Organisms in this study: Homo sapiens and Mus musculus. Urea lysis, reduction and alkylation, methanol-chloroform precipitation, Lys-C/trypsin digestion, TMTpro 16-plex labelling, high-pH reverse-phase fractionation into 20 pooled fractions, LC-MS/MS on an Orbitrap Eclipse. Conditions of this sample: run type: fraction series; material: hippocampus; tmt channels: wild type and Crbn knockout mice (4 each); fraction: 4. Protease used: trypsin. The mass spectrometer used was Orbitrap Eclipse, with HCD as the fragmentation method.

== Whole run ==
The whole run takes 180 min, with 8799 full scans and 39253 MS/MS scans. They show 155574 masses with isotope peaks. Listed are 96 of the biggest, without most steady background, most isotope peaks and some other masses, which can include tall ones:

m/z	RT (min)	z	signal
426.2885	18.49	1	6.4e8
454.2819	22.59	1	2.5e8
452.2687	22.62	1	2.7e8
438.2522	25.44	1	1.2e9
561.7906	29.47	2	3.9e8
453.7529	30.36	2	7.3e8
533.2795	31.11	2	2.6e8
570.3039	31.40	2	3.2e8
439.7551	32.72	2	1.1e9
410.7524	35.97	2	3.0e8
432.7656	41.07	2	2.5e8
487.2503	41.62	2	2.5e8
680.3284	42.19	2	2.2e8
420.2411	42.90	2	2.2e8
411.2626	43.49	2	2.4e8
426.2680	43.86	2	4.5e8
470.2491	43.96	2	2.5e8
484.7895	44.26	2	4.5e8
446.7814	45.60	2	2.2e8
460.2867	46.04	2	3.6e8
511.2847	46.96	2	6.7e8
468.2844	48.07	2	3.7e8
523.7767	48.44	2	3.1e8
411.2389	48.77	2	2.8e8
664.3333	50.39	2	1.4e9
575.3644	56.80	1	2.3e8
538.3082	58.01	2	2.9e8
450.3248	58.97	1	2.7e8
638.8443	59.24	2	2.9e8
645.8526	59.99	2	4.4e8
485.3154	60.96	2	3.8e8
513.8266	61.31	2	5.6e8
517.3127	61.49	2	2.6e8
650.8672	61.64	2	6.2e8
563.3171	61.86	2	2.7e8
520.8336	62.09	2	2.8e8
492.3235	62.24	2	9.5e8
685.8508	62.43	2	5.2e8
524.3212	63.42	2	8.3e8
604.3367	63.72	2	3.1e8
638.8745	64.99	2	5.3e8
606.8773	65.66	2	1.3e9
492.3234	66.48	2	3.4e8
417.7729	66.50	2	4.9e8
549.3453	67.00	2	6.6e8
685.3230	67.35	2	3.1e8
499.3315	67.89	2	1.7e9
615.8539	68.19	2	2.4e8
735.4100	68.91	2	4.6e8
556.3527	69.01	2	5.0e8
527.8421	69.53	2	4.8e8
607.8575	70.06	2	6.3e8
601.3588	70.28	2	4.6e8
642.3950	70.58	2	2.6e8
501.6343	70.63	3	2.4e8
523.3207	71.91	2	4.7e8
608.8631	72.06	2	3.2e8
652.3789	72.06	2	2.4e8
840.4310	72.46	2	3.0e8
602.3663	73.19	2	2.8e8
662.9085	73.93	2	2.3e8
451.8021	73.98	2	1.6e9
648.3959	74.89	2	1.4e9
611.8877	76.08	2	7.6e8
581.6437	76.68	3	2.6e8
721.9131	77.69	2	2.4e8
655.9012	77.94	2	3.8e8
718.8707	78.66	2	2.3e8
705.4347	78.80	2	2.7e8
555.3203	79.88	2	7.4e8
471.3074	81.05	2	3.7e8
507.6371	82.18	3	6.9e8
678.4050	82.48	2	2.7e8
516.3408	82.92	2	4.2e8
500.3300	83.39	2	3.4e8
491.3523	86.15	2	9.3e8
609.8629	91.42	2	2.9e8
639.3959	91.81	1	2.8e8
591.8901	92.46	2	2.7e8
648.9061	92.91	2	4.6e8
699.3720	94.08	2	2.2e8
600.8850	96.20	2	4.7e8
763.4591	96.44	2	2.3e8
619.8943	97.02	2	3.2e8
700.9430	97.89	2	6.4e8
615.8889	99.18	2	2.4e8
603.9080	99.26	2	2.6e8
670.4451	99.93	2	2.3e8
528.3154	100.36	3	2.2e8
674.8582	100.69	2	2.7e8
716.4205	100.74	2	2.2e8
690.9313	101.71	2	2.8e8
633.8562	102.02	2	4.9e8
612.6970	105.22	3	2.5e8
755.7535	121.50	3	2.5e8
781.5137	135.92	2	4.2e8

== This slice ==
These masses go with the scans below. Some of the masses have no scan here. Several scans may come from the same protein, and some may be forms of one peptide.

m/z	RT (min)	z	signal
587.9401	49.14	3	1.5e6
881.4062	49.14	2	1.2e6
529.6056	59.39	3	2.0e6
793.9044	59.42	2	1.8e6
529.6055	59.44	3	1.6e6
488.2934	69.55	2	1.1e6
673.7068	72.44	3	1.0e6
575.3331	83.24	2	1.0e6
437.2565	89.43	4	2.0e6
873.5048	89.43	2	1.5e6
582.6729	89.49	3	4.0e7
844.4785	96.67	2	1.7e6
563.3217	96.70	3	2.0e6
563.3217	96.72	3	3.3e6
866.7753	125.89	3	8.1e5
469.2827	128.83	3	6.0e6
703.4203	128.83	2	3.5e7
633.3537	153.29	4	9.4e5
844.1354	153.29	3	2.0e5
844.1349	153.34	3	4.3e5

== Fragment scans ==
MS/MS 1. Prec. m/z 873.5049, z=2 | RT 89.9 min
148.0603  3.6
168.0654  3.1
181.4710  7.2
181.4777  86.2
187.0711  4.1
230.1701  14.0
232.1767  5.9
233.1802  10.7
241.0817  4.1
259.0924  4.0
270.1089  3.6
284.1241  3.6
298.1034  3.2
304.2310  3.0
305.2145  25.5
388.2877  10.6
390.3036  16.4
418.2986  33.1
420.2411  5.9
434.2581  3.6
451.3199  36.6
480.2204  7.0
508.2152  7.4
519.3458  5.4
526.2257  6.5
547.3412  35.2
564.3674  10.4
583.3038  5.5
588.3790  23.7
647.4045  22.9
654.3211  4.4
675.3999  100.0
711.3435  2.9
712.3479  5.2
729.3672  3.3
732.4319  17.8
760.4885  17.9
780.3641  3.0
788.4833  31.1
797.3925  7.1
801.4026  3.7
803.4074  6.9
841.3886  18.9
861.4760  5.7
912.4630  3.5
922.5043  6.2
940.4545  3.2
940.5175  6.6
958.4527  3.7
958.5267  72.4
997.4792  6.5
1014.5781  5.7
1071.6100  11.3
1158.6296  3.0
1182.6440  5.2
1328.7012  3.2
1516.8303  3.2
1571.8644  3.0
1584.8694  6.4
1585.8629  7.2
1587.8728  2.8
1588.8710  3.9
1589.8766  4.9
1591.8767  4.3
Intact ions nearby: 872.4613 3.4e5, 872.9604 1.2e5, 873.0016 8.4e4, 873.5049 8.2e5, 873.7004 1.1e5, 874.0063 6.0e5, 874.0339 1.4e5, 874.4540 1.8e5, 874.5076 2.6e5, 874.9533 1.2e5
What it could be:
1. (tmtpro)-LEQIPEGSHK(tmtpro) - 99%
Explained peaks:
187.0711: int EG
284.1241: int PEG
305.2145: whole tag
390.3036: a(1)
418.2986: b(1)
451.3199: y(1)
508.2152: int PEGSH
519.3458: a(2)
547.3412: b(2)
588.3790: y(2)
647.4045: a(3)
675.3999: b(3)
732.4319: y(4)
760.4885: a(4)
788.4833: b(4)
861.4760: y(5)
940.5175: y(6)-H2O
958.5267: y(6)
1014.5781: b(6)
1071.6100: b(7)
1158.6296: b(8)
1182.6440: y(8)-NH3
1328.7012: y(9)

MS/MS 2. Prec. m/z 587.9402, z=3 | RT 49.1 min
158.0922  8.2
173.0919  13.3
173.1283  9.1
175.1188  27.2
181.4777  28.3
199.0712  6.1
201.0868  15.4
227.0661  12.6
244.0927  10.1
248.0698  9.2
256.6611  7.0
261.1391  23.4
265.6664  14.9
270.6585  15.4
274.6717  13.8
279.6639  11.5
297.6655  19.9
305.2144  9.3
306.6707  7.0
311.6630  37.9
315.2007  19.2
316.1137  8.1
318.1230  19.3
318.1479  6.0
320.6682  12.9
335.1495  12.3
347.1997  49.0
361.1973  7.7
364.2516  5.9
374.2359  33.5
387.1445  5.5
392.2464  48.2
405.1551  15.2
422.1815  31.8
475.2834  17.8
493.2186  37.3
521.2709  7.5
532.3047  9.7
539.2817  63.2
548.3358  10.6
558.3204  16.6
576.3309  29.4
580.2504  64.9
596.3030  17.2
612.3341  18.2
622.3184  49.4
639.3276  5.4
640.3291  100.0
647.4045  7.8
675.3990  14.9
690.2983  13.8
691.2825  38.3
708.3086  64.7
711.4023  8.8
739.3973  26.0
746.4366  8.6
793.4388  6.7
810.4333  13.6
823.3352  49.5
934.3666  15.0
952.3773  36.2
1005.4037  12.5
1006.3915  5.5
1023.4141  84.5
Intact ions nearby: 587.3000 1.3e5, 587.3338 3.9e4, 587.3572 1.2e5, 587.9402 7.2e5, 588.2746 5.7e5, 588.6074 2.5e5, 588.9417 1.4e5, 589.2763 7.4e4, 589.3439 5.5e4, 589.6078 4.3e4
What it could be:
1. (tmtpro)-SM(ox)TVAEDQSASC(cam)R - 99%
Explained peaks:
158.0922: y(1)-NH3
173.0919: int AE-CO
175.1188: y(1)
201.0868: int AE
244.0927: int DQ
248.0698: int SC(cam)
305.2144: whole tag
316.1137: int AED
318.1230: y(2)-NH3
335.1495: y(2)
364.2516: a(1)
392.2464: b(1)
405.1551: y(3)-NH3
422.1815: y(3)
475.2834: b(2)-CH4SO
493.2186: y(4)
521.2709: b(2)-H2O
539.2817: b(2)
576.3309: b(3)-CH4SO
580.2504: y(5)
612.3341: a(3)
622.3184: b(3)-H2O
640.3291: b(3)
675.3990: b(4)-CH4SO
690.2983: y(6)-H2O
691.2825: y(6)-NH3
708.3086: y(6)
711.4023: a(4)
739.3973: b(4)
746.4366: b(5)-CH4SO
810.4333: b(5)
823.3352: y(7)
934.3666: y(8)-H2O
952.3773: y(8)
1005.4037: y(9)-H2O
1006.3915: y(9)-NH3
1023.4141: y(9)

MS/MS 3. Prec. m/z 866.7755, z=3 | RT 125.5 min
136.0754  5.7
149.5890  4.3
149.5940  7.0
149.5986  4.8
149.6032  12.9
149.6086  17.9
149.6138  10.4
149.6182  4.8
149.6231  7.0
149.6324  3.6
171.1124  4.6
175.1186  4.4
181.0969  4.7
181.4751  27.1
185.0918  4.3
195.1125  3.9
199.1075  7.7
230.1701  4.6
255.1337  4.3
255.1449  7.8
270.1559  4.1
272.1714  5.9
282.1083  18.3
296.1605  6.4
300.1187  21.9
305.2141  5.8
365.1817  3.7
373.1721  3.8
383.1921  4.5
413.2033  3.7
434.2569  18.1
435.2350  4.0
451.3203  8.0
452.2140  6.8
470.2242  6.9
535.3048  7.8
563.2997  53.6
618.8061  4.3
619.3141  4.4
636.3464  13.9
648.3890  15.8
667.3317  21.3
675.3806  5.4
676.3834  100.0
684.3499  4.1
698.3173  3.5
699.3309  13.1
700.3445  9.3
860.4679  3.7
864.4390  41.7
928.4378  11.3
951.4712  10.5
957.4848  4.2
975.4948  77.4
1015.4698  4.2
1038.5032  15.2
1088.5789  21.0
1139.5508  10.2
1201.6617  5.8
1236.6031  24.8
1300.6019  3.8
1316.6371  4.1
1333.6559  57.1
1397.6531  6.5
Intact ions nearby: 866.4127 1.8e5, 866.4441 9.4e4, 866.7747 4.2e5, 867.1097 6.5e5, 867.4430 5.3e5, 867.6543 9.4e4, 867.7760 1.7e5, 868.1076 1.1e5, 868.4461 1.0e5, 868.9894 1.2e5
What it could be:
1. (tmtpro)-EELPSDLLPPTSSPM(ox)PSPMPR - 75%
2. (tmtpro)-EELPSDLLPPTSSPMPSPM(ox)PR - 20%
Too few site-determining ions to place the modification firmly.
Explained peaks under the best match:
171.1124: int PT-CO
175.1186: y(1)
181.0969: int PT-H2O
185.0918: int PS
195.1125: int PP
199.1075: int PT
255.1449: y(2)-NH3
272.1714: y(2)
282.1083: int PSD-H2O
296.1605: int PPT
300.1187: int PSD
305.2141: whole tag
373.1721: int PTSS
383.1921: int PPTS
413.2033: int LPSD
434.2569: b(1)
470.2242: int PPTSS
535.3048: a(2)
563.2997: b(2)
648.3890: a(3)
667.3317: y(13)-CH4SO++
676.3834: b(3)
684.3499: y(6)
699.3309: y(13)++
860.4679: b(5)
864.4390: y(8)-CH4SO
928.4378: y(8)
951.4712: y(9)-CH4SO
957.4848: b(6)-H2O
975.4948: b(6)
1015.4698: y(9)
1038.5032: y(10)-CH4SO
1088.5789: b(7)
1139.5508: y(11)-CH4SO
1201.6617: b(8)
1236.6031: y(12)-CH4SO
1300.6019: y(12)
1333.6559: y(13)-CH4SO
1397.6531: y(13)

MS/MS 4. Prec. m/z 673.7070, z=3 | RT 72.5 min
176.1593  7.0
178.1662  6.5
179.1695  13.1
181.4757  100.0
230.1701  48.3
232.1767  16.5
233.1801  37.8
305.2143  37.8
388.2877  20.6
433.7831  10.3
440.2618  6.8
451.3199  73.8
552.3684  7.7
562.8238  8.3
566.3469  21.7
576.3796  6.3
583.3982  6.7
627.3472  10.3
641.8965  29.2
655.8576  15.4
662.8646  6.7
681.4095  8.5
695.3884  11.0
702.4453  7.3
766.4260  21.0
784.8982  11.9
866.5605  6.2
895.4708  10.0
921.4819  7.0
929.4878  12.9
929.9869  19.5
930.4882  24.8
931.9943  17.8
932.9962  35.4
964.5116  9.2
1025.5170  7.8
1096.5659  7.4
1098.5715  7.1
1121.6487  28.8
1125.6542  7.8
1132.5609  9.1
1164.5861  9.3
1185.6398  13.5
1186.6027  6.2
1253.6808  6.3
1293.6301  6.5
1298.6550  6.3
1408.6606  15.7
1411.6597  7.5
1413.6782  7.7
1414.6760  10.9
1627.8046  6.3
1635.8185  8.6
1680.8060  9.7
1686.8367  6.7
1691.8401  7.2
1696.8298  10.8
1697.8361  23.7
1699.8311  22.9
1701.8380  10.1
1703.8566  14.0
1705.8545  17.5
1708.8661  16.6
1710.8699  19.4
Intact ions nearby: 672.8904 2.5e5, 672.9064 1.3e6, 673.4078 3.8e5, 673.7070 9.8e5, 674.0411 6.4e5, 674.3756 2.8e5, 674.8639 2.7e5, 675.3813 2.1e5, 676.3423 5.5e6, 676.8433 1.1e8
What it could be:
1. (tmtpro)-K(tmtpro)EEEEAEDK(tmtpro) - 99%
Explained peaks:
305.2143: whole tag
433.7831: b(2)++
451.3199: y(1)
562.8238: b(4)++
566.3469: y(2)
627.3472: b(5)++
662.8646: b(6)++
695.3884: y(3)
766.4260: y(4)
784.8982: b(8)++
866.5605: b(2)
895.4708: y(5)
1253.6808: b(5)

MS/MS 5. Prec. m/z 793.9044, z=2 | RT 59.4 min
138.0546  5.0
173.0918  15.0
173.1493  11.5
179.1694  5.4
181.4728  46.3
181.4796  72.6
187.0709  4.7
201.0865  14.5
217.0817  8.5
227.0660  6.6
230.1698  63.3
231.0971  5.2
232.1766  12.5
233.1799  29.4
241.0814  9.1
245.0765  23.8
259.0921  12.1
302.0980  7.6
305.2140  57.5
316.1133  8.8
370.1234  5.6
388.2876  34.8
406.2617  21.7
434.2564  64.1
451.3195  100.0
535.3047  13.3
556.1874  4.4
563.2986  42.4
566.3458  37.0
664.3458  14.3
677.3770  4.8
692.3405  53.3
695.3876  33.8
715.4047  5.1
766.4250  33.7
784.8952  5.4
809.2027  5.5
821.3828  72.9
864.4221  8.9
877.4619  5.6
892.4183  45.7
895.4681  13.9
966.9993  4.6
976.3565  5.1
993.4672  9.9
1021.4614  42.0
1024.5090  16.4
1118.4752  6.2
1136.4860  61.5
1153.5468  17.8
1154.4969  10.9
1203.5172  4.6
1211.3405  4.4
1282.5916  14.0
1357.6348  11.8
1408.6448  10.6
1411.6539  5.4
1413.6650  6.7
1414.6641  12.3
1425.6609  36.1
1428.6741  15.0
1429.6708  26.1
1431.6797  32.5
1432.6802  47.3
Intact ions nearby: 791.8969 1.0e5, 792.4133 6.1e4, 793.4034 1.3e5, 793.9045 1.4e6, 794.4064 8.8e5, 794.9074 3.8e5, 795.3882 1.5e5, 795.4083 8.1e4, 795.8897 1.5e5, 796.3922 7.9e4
Against scan 4, the neutral mass is about 432.30 Da lighter. Recurring here: that scan's y(1), y(2), y(3), y(4) and y(5). Shifted by that mass: that scan's b(2) to 434.2564 (b(1) here), b(5) to 821.3828 (b(4) here).
What it could be:
1. (tmtpro)-EEEEAEDK(tmtpro) - 99%
Explained peaks:
173.0918: int EA-CO
201.0865: int EA
217.0817: int ED-CO
227.0660: int ED-H2O
231.0971: int EE-CO
241.0814: int EE-H2O
245.0765: int ED
259.0921: int EE
305.2140: whole tag
316.1133: int AED
406.2617: a(1)
434.2564: b(1)
451.3195: y(1)
535.3047: a(2)
563.2986: b(2)
566.3458: y(2)
664.3458: a(3)
677.3770: y(3)-H2O
692.3405: b(3)
695.3876: y(3)
766.4250: y(4)
784.8952: parent-H2O++
821.3828: b(4)
864.4221: a(5)
877.4619: y(5)-H2O
892.4183: b(5)
895.4681: y(5)
993.4672: a(6)
1021.4614: b(6)
1024.5090: y(6)
1118.4752: b(7)-H2O
1136.4860: b(7)
1153.5468: y(7)

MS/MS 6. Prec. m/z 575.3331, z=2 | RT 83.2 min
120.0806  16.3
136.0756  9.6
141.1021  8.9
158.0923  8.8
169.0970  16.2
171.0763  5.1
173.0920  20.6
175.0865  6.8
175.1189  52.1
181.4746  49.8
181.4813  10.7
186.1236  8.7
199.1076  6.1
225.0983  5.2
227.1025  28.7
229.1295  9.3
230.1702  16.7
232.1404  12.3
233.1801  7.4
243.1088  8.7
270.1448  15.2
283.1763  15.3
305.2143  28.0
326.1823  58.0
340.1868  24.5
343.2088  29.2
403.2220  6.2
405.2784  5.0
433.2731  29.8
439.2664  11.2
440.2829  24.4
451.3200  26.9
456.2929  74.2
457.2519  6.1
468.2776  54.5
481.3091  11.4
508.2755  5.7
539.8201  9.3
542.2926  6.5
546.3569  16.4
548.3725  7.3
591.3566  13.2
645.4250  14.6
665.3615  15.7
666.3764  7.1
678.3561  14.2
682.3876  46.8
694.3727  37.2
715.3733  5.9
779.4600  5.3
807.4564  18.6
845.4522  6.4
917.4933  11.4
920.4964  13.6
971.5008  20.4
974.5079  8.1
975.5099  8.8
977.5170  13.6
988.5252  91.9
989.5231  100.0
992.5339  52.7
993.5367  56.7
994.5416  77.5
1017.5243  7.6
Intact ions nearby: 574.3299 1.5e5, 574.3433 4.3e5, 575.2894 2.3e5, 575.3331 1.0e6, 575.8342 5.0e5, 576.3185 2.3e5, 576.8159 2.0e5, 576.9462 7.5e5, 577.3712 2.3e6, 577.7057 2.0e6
What it could be:
1. (tmtpro)-YPELPAR - 80%
Explained peaks:
136.0756: immonium Y
158.0923: y(1)-NH3
175.1189: y(1)
229.1295: y(2)-NH3
305.2143: whole tag
326.1823: y(3)-NH3
340.1868: int PEL
343.2088: y(3)
439.2664: y(4)-NH3
440.2829: a(1)
456.2929: y(4)
468.2776: b(1)
508.2755: int PELPA
665.3615: y(6)-NH3
666.3764: a(3)
682.3876: y(6)
694.3727: b(3)
779.4600: a(4)
807.4564: b(4)

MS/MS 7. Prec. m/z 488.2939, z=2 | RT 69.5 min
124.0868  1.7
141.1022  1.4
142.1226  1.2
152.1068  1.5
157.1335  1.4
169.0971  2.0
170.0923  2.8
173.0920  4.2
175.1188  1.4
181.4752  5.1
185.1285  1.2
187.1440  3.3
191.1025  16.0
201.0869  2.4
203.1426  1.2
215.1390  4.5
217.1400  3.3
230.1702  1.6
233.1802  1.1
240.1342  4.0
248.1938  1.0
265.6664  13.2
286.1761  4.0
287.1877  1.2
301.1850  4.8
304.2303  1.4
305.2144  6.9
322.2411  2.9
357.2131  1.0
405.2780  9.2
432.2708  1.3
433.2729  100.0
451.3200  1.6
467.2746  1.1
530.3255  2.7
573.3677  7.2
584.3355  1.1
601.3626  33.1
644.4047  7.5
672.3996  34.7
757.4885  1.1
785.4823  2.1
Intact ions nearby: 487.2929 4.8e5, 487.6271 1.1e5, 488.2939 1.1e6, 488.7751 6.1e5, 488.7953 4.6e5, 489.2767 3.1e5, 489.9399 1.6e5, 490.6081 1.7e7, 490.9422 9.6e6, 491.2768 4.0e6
What it could be:
1. (tmtpro)-QPAALTA - 95%
Explained peaks:
141.1022: int PA-CO
157.1335: int AL-CO
169.0971: int PA
173.0920: y(2)-H2O
185.1285: int AL
187.1440: int LT-CO
191.1025: y(2)
215.1390: int LT
240.1342: int PAA
286.1761: y(3)-H2O
305.2144: whole tag
357.2131: y(4)-H2O
405.2780: a(1)
433.2729: b(1)
530.3255: b(2)
573.3677: a(3)
584.3355: b(3)-NH3
601.3626: b(3)
644.4047: a(4)
672.3996: b(4)
757.4885: a(5)
785.4823: b(5)

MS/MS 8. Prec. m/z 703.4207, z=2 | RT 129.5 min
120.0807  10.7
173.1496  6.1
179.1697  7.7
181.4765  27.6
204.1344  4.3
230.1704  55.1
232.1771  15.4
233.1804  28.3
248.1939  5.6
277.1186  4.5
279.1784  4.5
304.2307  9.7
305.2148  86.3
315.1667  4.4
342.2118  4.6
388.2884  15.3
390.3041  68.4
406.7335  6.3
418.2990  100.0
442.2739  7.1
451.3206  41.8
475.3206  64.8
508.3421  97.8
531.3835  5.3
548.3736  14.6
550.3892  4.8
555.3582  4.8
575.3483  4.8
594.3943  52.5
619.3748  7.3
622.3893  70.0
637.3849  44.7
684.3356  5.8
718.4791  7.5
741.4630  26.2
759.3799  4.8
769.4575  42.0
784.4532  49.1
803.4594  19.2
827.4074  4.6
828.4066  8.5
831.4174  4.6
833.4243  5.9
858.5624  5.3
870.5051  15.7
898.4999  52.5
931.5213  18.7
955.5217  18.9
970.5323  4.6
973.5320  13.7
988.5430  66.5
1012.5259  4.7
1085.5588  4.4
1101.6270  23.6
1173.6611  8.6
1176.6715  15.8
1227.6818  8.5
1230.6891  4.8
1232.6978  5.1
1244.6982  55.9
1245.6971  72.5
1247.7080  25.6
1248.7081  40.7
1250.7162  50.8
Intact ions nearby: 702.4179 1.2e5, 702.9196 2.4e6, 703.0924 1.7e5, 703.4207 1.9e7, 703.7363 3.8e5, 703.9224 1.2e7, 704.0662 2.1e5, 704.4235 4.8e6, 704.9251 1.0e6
What it could be:
1. (tmtpro)-LGFFEGK(tmtpro) - 99%
Explained peaks:
120.0807: immonium F
277.1186: int FE
305.2148: whole tag
390.3041: a(1)
418.2990: b(1)
451.3206: y(1)
475.3206: b(2)
508.3421: y(2)
594.3943: a(3)
619.3748: y(3)-H2O
622.3893: b(3)
637.3849: y(3)
741.4630: a(4)
769.4575: b(4)
784.4532: y(4)
870.5051: a(5)
898.4999: b(5)
931.5213: y(5)
955.5217: b(6)
970.5323: y(6)-H2O
988.5430: y(6)

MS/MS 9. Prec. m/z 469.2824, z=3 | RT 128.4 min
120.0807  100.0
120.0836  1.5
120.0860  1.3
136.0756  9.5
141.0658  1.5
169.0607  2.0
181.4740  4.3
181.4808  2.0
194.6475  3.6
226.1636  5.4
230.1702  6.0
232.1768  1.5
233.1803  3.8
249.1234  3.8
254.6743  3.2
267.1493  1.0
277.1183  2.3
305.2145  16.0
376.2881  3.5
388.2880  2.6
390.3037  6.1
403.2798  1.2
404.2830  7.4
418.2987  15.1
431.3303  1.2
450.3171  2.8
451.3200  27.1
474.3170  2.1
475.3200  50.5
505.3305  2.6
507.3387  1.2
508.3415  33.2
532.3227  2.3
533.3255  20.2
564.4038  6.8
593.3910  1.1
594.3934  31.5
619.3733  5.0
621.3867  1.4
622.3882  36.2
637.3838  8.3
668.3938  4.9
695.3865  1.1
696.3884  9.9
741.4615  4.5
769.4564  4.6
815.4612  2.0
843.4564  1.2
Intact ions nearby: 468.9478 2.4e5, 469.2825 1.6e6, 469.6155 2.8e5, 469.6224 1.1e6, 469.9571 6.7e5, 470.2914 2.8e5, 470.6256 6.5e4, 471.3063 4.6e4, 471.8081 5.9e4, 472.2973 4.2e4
Same neutral mass as scan 8, at another charge. Recurring here: that scan's b(1), b(2), b(3), b(4), y(1), y(2) and y(3).
What it could be:
1. (tmtpro)-LGFFEGK(tmtpro) - 98%
Explained peaks:
120.0807: immonium F
226.1636: y(1)++
249.1234: int FE-CO
254.6743: y(2)++
277.1183: int FE
305.2145: whole tag
390.3037: a(1)
418.2987: b(1)
451.3200: y(1)
475.3200: b(2)
508.3415: y(2)
594.3934: a(3)
619.3733: y(3)-H2O
622.3882: b(3)
637.3838: y(3)
741.4615: a(4)
769.4564: b(4)

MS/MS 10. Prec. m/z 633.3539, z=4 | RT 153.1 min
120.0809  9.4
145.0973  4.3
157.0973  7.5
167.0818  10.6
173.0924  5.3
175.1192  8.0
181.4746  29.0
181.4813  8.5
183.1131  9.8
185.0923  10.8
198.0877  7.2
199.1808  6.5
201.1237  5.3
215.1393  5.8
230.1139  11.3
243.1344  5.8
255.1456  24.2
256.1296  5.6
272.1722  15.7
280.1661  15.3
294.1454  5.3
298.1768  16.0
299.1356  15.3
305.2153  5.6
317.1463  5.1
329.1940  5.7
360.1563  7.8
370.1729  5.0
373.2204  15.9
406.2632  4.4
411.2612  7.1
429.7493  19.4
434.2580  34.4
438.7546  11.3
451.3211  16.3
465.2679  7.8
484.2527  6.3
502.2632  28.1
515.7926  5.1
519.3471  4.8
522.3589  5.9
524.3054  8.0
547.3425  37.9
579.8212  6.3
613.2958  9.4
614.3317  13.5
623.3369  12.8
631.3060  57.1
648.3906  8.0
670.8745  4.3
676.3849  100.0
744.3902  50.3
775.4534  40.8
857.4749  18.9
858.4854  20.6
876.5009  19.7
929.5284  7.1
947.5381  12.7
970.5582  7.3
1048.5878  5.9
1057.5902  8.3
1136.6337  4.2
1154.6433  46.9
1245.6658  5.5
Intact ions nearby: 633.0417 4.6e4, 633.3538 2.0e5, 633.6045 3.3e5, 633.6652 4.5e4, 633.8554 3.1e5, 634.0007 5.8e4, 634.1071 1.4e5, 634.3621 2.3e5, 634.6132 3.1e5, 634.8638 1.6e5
What it could be:
1. (tmtpro)-EIEVTATQSIPSLLLEETPR - 99%
Explained peaks:
145.0973: int TA-CO
157.0973: int PS-CO
167.0818: int PS-H2O
173.0924: int TA
175.1192: y(1)
183.1131: int VT-H2O
185.0923: int PS
201.1237: int VT
215.1393: int IE-CO
230.1139: int TQ
243.1344: int IE
255.1456: y(2)-NH3
272.1722: y(2)
280.1661: int SIP-H2O
298.1768: int SIP
299.1356: int TQS-H2O
305.2153: whole tag
317.1463: int TQS
373.2204: y(3)
406.2632: a(1)
411.2612: int IPSL
434.2580: b(1)
484.2527: y(4)-H2O
502.2632: y(4)
519.3471: a(2)
547.3425: b(2)
613.2958: y(5)-H2O
631.3060: y(5)
648.3906: a(3)
676.3849: b(3)
744.3902: y(6)
775.4534: b(4)
857.4749: y(7)
858.4854: b(5)-H2O
876.5009: b(5)
929.5284: b(6)-H2O
947.5381: b(6)
970.5582: y(8)
1048.5878: b(7)
1057.5902: y(9)
1136.6337: y(10)-H2O
1154.6433: y(10)
1245.6658: b(9)-H2O

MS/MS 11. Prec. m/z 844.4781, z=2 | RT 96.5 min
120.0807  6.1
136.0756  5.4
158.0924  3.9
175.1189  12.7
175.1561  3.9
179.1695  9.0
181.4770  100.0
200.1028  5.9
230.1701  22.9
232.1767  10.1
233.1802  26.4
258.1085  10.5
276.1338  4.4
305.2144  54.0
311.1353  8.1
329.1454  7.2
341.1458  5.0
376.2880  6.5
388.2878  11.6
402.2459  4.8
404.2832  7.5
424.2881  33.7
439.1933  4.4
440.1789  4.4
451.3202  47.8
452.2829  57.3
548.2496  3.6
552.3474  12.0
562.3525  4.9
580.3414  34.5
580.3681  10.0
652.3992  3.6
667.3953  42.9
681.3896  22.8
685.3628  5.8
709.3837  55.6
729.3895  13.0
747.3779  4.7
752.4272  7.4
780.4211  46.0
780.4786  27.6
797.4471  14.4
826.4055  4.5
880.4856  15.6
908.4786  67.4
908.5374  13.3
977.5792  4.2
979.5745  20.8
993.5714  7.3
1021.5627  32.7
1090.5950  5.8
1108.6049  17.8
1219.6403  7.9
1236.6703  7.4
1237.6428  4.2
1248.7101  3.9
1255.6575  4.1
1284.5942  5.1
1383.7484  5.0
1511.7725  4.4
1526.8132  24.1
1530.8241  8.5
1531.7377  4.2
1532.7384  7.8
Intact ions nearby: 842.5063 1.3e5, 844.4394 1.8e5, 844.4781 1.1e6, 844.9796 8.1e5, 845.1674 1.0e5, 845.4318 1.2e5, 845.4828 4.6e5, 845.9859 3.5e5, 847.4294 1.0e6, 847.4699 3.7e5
What it could be:
1. (tmtpro)-FQEAQLSEK(tmtpro) - 99%
Explained peaks:
120.0807: immonium F
200.1028: int AQ
258.1085: int QE
305.2144: whole tag
311.1353: int QEA-H2O
329.1454: int QEA
424.2881: a(1)
451.3202: y(1)
452.2829: b(1)
552.3474: a(2)
562.3525: y(2)-H2O
580.3414: b(2)
580.3681: y(2)
667.3953: y(3)
681.3896: a(3)
709.3837: b(3)
752.4272: a(4)
780.4211: b(4)
780.4786: y(4)
880.4856: a(5)
908.4786: b(5)
908.5374: y(5)
979.5745: y(6)
993.5714: a(6)
1021.5627: b(6)
1090.5950: b(7)-H2O
1108.6049: b(7)
1236.6703: y(8)
1237.6428: b(8)

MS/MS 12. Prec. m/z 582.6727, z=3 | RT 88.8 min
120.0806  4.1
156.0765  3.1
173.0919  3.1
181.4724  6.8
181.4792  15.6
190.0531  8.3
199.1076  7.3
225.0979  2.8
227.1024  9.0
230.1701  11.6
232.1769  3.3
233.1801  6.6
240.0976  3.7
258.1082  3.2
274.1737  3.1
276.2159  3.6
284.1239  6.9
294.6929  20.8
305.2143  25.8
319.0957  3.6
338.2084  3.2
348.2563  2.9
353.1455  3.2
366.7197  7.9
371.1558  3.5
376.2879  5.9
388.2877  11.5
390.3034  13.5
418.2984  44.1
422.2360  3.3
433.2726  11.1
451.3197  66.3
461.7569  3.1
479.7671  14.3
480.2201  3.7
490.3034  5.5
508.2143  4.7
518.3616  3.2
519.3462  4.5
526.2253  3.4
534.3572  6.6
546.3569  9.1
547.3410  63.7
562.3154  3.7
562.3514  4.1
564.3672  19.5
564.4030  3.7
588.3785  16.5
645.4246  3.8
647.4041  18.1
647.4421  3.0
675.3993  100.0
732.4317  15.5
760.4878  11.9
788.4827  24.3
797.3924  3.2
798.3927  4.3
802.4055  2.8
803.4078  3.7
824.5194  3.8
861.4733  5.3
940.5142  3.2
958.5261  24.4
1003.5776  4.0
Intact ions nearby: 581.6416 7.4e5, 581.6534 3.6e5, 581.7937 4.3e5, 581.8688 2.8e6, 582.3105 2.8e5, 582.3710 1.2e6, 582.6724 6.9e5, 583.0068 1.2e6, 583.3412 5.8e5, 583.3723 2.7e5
Same neutral mass as scan 1, in a different charge state. Recurring here: scan 1's b(2), b(3), b(4), y(1), y(2), y(4), y(5) and y(6).
What it could be:
1. (tmtpro)-LEQIPEGSHK(tmtpro) - 99%
Explained peaks:
199.1076: int PE-CO
225.0979: int SH
227.1024: int PE
240.0976: int EQ-H2O
258.1082: int EQ
284.1239: int PEG
294.6929: y(2)++
305.2143: whole tag
338.2084: y(3)++
366.7197: y(4)++
371.1558: int PEGS
390.3034: a(1)
418.2984: b(1)
422.2360: y(5)-H2O++
451.3197: y(1)
479.7671: y(6)++
508.2143: int PEGSH
519.3462: a(2)
547.3410: b(2)
588.3785: y(2)
647.4041: a(3)
675.3993: b(3)
732.4317: y(4)
760.4878: a(4)
788.4827: b(4)
861.4733: y(5)
940.5142: y(6)-H2O
958.5261: y(6)

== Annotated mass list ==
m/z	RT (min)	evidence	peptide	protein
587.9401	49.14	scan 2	(tmtpro)-SM(ox)TVAEDQSASC(cam)R	Map4
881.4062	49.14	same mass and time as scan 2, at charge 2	(tmtpro)-SM(ox)TVAEDQSASC(cam)R	Map4
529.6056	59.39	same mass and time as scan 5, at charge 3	(tmtpro)-EEEEAEDK(tmtpro)	Calr
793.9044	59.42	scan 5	(tmtpro)-EEEEAEDK(tmtpro)	Calr
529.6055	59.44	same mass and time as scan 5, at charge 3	(tmtpro)-EEEEAEDK(tmtpro)	Calr
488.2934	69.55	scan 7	(tmtpro)-QPAALTA	Map4 (or a close relative)
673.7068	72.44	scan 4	(tmtpro)-K(tmtpro)EEEEAEDK(tmtpro)	Calr
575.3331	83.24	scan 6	(tmtpro)-YPELPAR (uncertain)	Map4, if the peptide is right
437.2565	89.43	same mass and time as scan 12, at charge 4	(tmtpro)-LEQIPEGSHK(tmtpro)	Map4
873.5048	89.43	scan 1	(tmtpro)-LEQIPEGSHK(tmtpro)	Map4
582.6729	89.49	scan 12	(tmtpro)-LEQIPEGSHK(tmtpro)	Map4
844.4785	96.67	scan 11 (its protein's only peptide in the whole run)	(tmtpro)-FQEAQLSEK(tmtpro)	Nup155 (rests on one peptide)
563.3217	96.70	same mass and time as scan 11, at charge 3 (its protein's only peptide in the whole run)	(tmtpro)-FQEAQLSEK(tmtpro)	Nup155 (rests on one peptide)
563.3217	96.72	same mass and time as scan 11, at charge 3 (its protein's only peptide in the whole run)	(tmtpro)-FQEAQLSEK(tmtpro)	Nup155 (rests on one peptide)
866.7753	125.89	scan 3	(tmtpro)-EELPSDLLPPTSSPM(ox)PSPMPR (site uncertain)	Map4
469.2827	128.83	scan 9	(tmtpro)-LGFFEGK(tmtpro)	Map4
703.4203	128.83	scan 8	(tmtpro)-LGFFEGK(tmtpro)	Map4
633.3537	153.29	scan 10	(tmtpro)-EIEVTATQSIPSLLLEETPR	Map4
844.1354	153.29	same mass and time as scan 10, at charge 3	(tmtpro)-EIEVTATQSIPSLLLEETPR	Map4
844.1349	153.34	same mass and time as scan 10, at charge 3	(tmtpro)-EIEVTATQSIPSLLLEETPR	Map4

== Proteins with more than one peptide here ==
- Scans 1, 2, 3, 7, 8, 9, 10 and 12: 6 peptides of Microtubule-associated protein (Map4, E9PZ43). These scans cover residues 7-13, 81-87, 322-342, 352-364, 421-430 and 464-483 of its 933 residues. 1 of the peptides could also come from a close relative. Scan 6 may belong here too.
- Scans 4 and 5: 2 peptides of Calreticulin (Calr, P14211). These scans cover residues 377-385 of its 416 residues.